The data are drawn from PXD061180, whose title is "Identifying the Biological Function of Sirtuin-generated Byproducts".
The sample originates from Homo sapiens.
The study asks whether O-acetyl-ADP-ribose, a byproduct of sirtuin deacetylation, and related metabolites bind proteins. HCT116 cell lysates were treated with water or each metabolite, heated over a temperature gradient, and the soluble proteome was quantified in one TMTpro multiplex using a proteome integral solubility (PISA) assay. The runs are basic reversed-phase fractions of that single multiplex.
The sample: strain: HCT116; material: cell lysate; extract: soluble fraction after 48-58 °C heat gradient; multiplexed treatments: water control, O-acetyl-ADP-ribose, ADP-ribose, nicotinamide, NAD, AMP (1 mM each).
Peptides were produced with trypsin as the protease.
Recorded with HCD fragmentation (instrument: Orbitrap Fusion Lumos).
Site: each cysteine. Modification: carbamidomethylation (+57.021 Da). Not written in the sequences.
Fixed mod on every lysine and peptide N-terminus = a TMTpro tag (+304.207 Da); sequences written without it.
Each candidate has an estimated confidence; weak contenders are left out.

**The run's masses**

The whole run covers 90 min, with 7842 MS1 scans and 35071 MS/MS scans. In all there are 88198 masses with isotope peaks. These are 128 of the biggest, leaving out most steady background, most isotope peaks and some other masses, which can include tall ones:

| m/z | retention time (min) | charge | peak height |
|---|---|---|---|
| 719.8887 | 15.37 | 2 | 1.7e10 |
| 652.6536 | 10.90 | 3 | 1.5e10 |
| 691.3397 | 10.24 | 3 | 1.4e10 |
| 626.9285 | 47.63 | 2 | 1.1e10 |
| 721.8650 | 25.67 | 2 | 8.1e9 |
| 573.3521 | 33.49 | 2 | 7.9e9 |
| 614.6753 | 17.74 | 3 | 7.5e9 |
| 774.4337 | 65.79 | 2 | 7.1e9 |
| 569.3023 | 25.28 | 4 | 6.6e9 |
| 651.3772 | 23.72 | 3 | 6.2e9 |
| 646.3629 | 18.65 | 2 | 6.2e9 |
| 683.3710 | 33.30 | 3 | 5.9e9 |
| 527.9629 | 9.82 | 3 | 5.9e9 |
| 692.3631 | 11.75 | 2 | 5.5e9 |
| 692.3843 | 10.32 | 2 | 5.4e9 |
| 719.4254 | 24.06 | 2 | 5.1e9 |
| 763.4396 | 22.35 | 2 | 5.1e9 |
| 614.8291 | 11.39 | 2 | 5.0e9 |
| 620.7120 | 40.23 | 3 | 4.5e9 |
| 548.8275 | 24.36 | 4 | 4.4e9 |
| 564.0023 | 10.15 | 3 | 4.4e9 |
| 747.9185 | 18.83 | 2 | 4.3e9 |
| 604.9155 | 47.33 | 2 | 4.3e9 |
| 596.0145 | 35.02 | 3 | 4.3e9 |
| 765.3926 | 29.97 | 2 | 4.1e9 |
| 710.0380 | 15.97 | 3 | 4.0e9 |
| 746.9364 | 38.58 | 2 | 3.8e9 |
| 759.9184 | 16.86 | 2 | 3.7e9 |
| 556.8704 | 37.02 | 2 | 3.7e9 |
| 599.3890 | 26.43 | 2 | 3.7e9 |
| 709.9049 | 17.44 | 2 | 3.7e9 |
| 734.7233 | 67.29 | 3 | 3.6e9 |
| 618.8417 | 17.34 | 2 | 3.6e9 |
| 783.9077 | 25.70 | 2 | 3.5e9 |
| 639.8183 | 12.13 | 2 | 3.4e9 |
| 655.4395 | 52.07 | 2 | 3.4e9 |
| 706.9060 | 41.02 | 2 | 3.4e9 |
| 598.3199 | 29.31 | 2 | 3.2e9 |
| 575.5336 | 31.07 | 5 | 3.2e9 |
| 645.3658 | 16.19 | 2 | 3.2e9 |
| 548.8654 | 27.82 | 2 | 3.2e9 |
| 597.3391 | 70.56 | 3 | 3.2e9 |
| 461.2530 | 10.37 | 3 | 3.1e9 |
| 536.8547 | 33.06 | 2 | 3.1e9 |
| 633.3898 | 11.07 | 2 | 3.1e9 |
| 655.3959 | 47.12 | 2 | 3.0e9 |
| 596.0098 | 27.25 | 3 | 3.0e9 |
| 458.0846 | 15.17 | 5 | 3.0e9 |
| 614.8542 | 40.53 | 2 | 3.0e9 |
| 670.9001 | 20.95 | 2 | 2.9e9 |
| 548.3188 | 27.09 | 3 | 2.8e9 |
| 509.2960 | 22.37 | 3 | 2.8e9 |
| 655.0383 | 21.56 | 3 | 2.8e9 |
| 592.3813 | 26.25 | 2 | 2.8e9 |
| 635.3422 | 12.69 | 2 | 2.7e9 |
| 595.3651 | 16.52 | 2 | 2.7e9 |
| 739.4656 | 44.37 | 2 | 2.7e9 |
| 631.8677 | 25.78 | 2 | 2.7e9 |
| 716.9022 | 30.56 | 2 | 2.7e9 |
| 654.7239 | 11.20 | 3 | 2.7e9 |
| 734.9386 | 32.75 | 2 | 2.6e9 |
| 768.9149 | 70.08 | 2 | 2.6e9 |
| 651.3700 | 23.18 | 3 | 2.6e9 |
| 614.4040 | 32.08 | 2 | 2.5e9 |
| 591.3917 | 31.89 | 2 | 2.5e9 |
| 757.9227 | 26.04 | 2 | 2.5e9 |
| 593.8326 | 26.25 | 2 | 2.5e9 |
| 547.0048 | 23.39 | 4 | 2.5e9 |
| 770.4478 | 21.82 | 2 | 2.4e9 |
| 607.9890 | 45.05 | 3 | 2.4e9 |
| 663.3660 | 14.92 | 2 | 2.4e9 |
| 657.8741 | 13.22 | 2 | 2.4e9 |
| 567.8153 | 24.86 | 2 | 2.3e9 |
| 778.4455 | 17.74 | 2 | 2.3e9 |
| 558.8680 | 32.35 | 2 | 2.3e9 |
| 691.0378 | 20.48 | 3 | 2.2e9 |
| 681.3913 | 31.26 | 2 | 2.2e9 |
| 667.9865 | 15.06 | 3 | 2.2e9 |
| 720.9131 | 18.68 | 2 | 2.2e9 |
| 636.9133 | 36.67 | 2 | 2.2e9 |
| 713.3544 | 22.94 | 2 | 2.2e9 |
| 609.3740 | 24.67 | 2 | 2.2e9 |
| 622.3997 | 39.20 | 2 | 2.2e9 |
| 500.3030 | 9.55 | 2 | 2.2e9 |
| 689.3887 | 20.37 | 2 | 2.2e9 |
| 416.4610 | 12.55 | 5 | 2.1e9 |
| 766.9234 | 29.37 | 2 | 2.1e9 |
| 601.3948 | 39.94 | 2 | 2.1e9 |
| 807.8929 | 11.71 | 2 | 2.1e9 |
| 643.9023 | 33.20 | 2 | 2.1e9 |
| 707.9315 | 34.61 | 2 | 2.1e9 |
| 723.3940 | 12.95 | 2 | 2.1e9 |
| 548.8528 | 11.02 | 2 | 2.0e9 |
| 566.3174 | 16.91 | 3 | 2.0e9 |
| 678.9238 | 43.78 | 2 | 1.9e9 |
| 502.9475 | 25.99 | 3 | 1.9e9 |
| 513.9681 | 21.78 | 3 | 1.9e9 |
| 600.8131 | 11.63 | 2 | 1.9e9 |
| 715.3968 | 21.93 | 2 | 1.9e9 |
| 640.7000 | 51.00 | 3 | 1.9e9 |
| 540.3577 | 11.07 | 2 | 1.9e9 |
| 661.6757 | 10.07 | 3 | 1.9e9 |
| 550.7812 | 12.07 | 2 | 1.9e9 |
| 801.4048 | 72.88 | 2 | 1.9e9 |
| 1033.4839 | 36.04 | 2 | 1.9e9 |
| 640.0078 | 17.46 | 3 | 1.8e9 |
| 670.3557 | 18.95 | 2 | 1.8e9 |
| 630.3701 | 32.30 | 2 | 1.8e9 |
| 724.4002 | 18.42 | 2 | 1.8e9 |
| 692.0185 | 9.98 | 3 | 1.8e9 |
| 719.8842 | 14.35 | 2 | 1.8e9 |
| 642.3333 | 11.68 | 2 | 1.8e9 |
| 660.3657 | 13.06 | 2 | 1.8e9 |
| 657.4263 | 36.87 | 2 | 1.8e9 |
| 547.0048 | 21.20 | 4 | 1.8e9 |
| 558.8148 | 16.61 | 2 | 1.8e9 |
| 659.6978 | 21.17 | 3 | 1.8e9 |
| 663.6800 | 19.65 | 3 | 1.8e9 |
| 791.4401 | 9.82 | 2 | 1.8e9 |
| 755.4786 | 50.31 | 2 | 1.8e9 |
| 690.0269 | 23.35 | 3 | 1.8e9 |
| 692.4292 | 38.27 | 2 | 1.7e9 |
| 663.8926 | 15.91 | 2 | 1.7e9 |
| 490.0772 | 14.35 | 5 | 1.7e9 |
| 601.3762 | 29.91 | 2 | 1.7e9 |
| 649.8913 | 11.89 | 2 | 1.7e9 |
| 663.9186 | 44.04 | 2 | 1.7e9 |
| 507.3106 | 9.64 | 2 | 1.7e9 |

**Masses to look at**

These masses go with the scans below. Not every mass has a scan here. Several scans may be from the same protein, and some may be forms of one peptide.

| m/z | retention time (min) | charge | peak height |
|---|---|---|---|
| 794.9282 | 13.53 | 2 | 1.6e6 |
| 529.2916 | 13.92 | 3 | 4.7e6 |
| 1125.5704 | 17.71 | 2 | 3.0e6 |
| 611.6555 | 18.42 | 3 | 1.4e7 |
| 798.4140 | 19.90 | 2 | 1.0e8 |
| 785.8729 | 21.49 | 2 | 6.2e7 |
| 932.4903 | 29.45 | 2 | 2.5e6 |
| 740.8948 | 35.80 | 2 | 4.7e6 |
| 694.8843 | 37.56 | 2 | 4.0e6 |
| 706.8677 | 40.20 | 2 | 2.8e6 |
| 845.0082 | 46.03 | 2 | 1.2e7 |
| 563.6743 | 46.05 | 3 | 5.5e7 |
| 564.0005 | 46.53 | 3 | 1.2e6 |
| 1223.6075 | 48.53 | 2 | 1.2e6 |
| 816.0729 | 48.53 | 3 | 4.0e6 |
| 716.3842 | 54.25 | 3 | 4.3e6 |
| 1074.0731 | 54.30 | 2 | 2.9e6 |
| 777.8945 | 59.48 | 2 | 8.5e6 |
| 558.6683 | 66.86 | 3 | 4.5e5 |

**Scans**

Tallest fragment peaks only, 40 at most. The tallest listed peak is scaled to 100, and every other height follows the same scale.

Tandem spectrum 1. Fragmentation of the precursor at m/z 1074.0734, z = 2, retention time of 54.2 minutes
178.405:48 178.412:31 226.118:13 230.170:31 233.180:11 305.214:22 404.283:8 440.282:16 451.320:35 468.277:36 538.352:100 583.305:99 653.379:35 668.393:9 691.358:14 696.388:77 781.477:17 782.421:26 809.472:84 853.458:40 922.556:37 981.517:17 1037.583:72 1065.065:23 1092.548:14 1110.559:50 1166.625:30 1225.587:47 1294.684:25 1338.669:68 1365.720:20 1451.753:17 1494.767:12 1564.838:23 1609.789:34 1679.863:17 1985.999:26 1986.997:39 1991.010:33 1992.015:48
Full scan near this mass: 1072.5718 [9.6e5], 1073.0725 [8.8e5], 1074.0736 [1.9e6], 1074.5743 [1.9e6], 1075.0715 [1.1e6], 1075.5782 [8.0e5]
Proposed sequence: YDLILDEQAEDSK (99%)
Ion assignments:
305.214: tag ion
440.282: a1
451.320: y1
468.277: b1
538.352: y2
583.305: b2
653.379: y3
668.393: a3
696.388: b3
781.477: a4
782.421: y4
809.472: b4
853.458: y5
922.556: b5
981.517: y6
1037.583: b6
1065.065: p-H2O 2+
1092.548: y7-H2O
1110.559: y7
1166.625: b7
1225.587: y8
1294.684: b8
1338.669: y9
1365.720: b9
1451.753: y10
1494.767: b10
1564.838: y11
1609.789: b11
1679.863: y12

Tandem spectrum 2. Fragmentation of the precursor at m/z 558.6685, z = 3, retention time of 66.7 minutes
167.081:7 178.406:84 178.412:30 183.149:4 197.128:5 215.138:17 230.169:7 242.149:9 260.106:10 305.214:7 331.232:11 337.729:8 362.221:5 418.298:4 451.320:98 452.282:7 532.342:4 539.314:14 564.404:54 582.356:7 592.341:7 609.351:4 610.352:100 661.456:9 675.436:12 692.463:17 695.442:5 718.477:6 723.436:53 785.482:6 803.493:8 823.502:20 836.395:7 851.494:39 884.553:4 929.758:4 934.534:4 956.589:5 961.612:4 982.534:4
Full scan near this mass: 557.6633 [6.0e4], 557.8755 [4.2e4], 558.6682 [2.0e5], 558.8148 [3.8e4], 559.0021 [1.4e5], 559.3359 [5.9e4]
Proposed sequence: FSAIQMQLK (99%)
Ion assignments:
242.149: int IQ
260.106: int QM
305.214: tag ion
451.320: y1
452.282: b1
539.314: b2
564.404: y2
582.356: a3
592.341: b3-H2O
610.352: b3
675.436: y3-NH3
692.463: y3
695.442: a4
723.436: b4
823.502: y4
851.494: b5
934.534: y5-NH3
982.534: b6

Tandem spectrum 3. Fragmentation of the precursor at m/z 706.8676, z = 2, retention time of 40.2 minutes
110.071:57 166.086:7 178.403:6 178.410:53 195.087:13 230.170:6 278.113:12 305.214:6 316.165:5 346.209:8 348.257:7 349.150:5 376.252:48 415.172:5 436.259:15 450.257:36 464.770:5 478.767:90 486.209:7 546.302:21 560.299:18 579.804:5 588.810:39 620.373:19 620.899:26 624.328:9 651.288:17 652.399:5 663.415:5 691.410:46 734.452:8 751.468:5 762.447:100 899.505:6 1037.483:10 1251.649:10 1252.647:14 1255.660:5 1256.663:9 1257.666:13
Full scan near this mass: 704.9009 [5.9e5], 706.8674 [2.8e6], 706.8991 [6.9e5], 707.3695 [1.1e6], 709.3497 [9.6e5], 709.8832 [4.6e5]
Proposed sequence: APFAAHGYGAF (99%)
Ion assignments:
110.071: imm H
166.086: y1
195.087: int HG
278.113: int GYG
305.214: tag ion
316.165: int PFA
348.257: a1
349.150: int GYGA
376.252: b1
415.172: int HGYG
450.257: b6 2+
478.767: b7 2+
560.299: b8 2+
579.804: b9-H2O 2+
588.810: b9 2+
620.373: b3
624.328: b10 2+
651.288: y6
663.415: a4
691.410: b4
734.452: a5
762.447: b5
899.505: b6
1037.483: y10

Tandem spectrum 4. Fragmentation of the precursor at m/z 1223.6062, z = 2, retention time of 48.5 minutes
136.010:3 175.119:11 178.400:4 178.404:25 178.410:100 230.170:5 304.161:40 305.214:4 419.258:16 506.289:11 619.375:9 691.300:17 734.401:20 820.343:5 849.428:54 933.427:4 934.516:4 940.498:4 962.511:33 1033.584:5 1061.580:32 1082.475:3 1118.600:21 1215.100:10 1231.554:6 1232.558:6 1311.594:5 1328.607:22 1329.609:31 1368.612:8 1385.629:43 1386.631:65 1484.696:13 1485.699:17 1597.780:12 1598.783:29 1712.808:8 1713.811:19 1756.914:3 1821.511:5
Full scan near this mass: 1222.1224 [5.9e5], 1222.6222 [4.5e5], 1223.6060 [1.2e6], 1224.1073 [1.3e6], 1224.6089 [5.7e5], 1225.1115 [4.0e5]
Proposed sequence: NSLDDLVGPPSNLEGQSDER (99%)
Ion assignments:
175.119: y1
304.161: y2
305.214: tag ion
419.258: b1
506.289: b2
619.375: b3
691.300: y6
734.401: b4
820.343: y7
849.428: b5
933.427: y8
934.516: a6
962.511: b6
1033.584: a7
1061.580: b7
1118.600: b8
1215.100: p-NH3 2+
1231.554: y11
1232.558: y11 M+1
1328.607: y12
1329.609: y12 M+1
1368.612: y13-NH3
1385.629: y13
1386.631: y13 M+1
1484.696: y14
1485.699: y14 M+1
1597.780: y15
1712.808: y16

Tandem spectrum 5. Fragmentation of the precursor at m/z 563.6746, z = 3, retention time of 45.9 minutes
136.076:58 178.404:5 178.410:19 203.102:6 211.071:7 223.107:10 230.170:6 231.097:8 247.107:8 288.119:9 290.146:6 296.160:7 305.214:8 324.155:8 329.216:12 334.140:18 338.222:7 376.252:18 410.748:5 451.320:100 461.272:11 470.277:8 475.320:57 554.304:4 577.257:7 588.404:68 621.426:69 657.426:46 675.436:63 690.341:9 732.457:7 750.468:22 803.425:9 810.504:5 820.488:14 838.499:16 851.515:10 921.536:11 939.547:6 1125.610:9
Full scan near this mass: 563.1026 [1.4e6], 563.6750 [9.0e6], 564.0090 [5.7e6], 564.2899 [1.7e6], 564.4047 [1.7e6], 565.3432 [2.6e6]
Proposed sequence: AVISYTEGLK (99%)
Ion assignments:
136.076: imm Y
203.102: int TE-CO
231.097: int TE
288.119: int TEG
305.214: tag ion
376.252: b1
451.320: y1
475.320: b2
588.404: b3
621.426: y3
657.426: b4-H2O
675.436: b4
732.457: y4-H2O
750.468: y4
810.504: a5
820.488: b5-H2O
838.499: b5
851.515: y5
921.536: b6-H2O
939.547: b6
1125.610: b8

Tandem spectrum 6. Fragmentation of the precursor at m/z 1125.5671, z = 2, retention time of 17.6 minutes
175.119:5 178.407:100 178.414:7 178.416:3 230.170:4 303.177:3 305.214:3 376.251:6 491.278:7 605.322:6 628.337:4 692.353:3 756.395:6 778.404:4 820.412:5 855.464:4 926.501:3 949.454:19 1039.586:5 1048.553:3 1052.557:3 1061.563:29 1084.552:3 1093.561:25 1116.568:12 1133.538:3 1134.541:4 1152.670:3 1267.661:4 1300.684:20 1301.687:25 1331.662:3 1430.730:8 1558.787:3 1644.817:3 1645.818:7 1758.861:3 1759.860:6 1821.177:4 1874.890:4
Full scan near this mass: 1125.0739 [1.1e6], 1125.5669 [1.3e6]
Proposed sequence: EGHQVALLSGEM(ox)M(ox)VEQR (99%)
Ion assignments:
175.119: y1
303.177: y2
305.214: tag ion
491.278: b2
628.337: b3
756.395: b4
855.464: b5
926.501: b6
1039.586: b7
1093.561: p-CH4SO 2+
1152.670: b8
1331.662: y12-CH4SO
1430.730: y13-CH4SO
1558.787: y14-CH4SO
1759.860: y15

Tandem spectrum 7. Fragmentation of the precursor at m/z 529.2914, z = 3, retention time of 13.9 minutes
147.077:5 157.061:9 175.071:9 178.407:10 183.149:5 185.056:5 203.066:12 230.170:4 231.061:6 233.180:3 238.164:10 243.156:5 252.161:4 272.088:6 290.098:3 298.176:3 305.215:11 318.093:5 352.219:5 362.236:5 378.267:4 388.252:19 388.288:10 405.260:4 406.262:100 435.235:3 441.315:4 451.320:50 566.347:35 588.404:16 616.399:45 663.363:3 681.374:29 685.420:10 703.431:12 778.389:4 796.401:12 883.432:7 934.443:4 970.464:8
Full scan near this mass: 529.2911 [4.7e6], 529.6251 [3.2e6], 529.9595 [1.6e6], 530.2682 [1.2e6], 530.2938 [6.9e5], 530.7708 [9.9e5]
Proposed sequence: TPISSDDDK (99%)
Ion assignments:
147.077: int SS-CO
157.061: int SS-H2O
175.071: int SS
185.056: int SD-H2O
203.066: int SD
231.061: int DD
272.088: int SSD-H2O
290.098: int SSD
298.176: int PIS
305.215: tag ion
318.093: int SDD
378.267: a1
406.262: b1
451.320: y1
566.347: y2
588.404: a3
616.399: b3
663.363: y3-H2O
681.374: y3
685.420: b4-H2O
703.431: b4
778.389: y4-H2O
796.401: y4
883.432: y5
970.464: y6

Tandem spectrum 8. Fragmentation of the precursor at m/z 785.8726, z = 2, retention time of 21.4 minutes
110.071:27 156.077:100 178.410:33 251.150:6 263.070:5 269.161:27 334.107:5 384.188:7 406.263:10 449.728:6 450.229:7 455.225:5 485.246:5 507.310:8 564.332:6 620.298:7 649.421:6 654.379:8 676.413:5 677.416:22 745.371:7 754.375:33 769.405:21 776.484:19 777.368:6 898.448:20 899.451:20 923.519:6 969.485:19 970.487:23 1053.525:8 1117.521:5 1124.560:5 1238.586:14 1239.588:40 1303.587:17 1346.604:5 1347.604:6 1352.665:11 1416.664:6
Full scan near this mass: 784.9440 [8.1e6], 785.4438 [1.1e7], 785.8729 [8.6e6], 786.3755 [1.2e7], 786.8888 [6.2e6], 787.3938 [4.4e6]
Proposed sequence: not identified

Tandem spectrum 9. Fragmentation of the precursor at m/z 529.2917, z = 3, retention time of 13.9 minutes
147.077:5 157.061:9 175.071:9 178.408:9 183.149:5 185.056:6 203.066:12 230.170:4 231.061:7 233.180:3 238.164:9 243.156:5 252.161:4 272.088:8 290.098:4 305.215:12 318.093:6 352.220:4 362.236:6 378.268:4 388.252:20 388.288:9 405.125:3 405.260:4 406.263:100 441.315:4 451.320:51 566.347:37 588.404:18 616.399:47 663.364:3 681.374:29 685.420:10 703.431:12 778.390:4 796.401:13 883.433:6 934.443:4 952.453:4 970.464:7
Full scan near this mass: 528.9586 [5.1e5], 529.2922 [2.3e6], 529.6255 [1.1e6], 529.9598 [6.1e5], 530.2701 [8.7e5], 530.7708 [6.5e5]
Same precursor as scan 7 and at about the same time. Recurring here: that scan's b3, b4, y1, y2, y3, y4, y5 and y6.
Proposed sequence: TPISSDDDK (99%)
Ion assignments:
147.077: int SS-CO
157.061: int SS-H2O
175.071: int SS
185.056: int SD-H2O
203.066: int SD
231.061: int DD
272.088: int SSD-H2O
290.098: int SSD
305.215: tag ion
318.093: int SDD
378.268: a1
405.125: int SSDD
406.263: b1
451.320: y1
566.347: y2
588.404: a3
616.399: b3
663.364: y3-H2O
681.374: y3
685.420: b4-H2O
703.431: b4
778.390: y4-H2O
796.401: y4
883.433: y5
952.453: y6-H2O
970.464: y6

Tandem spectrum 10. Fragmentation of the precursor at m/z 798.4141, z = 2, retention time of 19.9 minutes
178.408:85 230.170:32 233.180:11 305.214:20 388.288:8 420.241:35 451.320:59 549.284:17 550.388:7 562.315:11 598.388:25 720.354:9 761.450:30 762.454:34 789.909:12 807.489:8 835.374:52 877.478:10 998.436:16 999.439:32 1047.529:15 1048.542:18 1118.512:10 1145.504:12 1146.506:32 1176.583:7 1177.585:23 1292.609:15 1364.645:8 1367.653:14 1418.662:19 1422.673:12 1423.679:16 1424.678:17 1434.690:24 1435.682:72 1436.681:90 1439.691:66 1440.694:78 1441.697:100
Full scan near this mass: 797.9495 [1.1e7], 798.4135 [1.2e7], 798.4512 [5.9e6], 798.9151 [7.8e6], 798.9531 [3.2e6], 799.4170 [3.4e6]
Proposed sequence: DEGNDYFK (99%)
Ion assignments:
305.214: tag ion
420.241: b1
451.320: y1
549.284: b2
598.388: y2
720.354: b4
761.450: y3
835.374: b5
998.436: b6
1145.504: b7
1176.583: y7

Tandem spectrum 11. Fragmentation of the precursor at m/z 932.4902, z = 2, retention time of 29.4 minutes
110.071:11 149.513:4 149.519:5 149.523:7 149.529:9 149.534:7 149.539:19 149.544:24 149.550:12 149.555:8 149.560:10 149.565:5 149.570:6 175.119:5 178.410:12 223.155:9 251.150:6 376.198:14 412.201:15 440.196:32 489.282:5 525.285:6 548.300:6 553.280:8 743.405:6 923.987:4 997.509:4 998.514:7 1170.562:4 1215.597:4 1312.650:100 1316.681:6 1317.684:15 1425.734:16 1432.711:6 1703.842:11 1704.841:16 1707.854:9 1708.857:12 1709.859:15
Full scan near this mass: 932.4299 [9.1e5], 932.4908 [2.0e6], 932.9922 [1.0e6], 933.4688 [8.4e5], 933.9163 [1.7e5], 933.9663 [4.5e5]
Proposed sequence: QDGSESEAVAVALAGR (60%)
Ion assignments:
175.119: y1
548.300: b2
923.987: p-NH3 2+
1316.681: y14

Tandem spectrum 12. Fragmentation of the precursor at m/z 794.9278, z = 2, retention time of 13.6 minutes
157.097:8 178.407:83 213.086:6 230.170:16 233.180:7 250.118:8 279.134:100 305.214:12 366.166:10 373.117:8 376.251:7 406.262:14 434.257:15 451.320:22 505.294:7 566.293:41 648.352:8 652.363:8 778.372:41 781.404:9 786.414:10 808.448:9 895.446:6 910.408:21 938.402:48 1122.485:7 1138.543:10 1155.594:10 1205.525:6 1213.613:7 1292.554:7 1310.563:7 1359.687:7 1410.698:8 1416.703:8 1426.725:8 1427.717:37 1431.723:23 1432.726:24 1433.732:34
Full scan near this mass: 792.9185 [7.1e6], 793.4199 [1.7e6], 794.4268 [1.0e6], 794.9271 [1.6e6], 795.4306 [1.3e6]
Proposed sequence: EAFENNEK (99%)
Ion assignments:
305.214: tag ion
406.262: a1
434.257: b1
451.320: y1
505.294: b2
652.363: b3
781.404: b4
786.414: p-NH3 2+
808.448: y4
895.446: b5
1138.543: b7
1155.594: y7

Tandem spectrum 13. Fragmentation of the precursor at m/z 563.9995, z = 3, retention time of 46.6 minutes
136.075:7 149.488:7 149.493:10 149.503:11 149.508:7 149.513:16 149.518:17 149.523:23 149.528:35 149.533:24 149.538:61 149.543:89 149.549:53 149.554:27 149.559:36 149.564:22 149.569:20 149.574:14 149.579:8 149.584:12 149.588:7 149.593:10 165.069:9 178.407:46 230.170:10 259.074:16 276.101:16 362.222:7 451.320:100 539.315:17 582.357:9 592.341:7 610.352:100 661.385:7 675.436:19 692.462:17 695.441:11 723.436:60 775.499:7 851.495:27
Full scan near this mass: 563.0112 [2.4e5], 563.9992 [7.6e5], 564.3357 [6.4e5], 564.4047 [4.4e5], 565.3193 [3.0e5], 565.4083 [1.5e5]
Against scan 2, this peptide measures about 15.99 Da heavier. Recurring here: scan 2's b2, b3, b4, b5, y1 and y3.
Proposed sequence: FSAIQM(ox)QLK (99%)
Ion assignments:
451.320: y1
539.315: b2
582.357: a3
592.341: b3-H2O
610.352: b3
675.436: y3-NH3
692.462: y3
695.441: a4
723.436: b4
775.499: y4-CH4SO
851.495: b5

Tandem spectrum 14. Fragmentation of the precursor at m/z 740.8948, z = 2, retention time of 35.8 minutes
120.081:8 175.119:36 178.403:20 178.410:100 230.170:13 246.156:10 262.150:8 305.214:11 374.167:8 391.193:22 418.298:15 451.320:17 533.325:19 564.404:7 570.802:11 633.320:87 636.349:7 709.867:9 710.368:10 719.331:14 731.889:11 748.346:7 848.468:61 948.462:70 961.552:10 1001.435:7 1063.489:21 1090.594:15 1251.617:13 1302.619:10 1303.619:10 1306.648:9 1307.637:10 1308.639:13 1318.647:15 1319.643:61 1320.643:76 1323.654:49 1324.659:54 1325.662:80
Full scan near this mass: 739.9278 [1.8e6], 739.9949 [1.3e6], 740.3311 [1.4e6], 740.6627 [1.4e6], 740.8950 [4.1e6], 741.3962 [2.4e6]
Proposed sequence: LDSLDIESER (99%)
Ion assignments:
175.119: y1
305.214: tag ion
374.167: y3-NH3
391.193: y3
418.298: b1
533.325: b2
633.320: y5
731.889: p-H2O 2+
748.346: y6
848.468: b5
948.462: y8
961.552: b6
1063.489: y9
1090.594: b7

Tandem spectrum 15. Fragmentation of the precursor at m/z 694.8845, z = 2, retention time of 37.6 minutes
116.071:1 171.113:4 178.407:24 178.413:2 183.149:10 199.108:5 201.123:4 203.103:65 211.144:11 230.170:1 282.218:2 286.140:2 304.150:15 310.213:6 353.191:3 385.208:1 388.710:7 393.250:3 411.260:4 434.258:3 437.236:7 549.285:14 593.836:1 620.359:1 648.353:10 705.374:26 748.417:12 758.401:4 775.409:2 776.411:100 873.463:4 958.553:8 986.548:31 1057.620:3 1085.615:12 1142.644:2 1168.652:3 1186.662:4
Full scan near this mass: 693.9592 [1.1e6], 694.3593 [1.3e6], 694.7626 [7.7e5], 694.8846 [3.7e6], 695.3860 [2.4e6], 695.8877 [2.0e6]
Proposed sequence: EDVGAPLVTPS (99%)
Ion assignments:
171.113: int TP-CO
183.149: int PL-CO
199.108: int TP
201.123: int VT
203.103: y2
211.144: int PL
286.140: y3-H2O
304.150: y3
310.213: int PLV
385.208: y4-H2O
411.260: int PLVT
434.258: b1
549.285: b2
620.359: a3
648.353: b3
705.374: b4
748.417: a5
758.401: b5-H2O
776.411: b5
873.463: b6
958.553: a7
986.548: b7
1057.620: a8
1085.615: b8
1168.652: b9-H2O
1186.662: b9

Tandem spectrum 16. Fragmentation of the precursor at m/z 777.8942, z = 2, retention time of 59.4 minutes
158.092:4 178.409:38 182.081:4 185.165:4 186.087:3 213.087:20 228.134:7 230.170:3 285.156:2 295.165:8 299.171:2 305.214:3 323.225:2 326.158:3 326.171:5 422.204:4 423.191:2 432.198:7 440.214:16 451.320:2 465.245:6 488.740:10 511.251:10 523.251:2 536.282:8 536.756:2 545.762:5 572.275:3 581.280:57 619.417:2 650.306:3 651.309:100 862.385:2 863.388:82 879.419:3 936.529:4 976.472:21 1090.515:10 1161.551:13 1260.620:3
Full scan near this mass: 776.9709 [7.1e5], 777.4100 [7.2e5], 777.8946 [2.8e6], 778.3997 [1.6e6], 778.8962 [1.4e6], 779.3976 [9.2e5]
Proposed sequence: CADPDLNAVLY (99%)
Ion assignments:
158.092: int NA-CO
182.081: y1
186.087: int NA
213.087: int DP
228.134: int LN
285.156: int NAV
295.165: y2
299.171: int LNA
305.214: tag ion
326.171: int PDL
440.214: int PDLN
465.245: b1
511.251: int PDLNA
536.282: b2
651.309: b3
863.388: b5
976.472: b6
1090.515: b7
1161.551: b8
1260.620: b9

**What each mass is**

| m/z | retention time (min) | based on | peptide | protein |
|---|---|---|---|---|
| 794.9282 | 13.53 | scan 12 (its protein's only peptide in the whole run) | EAFENNEK | PRRG1 (rests on one peptide) |
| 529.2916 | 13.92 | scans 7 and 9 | TPISSDDDK | CYB5R3 |
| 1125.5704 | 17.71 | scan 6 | EGHQVALLSGEM(ox)M(ox)VEQR | DDX19A (or a close relative) |
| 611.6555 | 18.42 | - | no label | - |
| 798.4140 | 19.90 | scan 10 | DEGNDYFK | TTC4 |
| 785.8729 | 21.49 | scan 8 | no label | - |
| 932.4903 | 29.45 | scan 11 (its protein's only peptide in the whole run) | QDGSESEAVAVALAGR (uncertain) | ARHGAP45, if the peptide is right (rests on one peptide) |
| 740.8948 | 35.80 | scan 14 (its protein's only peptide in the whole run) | LDSLDIESER | KBTBD7 (rests on one peptide) |
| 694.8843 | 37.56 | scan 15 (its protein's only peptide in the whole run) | EDVGAPLVTPS | NHSL3 (rests on one peptide) |
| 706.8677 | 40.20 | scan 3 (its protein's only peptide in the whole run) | APFAAHGYGAF | PSMB2 (rests on one peptide) |
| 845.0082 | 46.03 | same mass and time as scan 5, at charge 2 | AVISYTEGLK | TTC4 |
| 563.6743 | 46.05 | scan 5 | AVISYTEGLK | TTC4 |
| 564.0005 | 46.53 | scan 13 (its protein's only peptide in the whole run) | FSAIQM(ox)QLK | PBX2 (or a close relative) (rests on one peptide) |
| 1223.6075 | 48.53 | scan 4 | NSLDDLVGPPSNLEGQSDER | NCOA3 |
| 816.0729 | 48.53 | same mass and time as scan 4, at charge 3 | NSLDDLVGPPSNLEGQSDER | NCOA3 |
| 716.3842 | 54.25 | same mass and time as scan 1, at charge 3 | YDLILDEQAEDSK | PPIL4 |
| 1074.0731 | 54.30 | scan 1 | YDLILDEQAEDSK | PPIL4 |
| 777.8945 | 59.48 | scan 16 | CADPDLNAVLY | TTC4 |
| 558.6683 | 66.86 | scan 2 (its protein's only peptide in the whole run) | FSAIQMQLK | PBX2 (or a close relative) (rests on one peptide) |

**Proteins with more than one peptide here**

- Scans 5, 10 and 16: 3 peptides of Tetratricopeptide repeat protein 4 (TTC4, O95801). These scans cover residues 84-91, 98-107 and 110-120 of its 387 residues.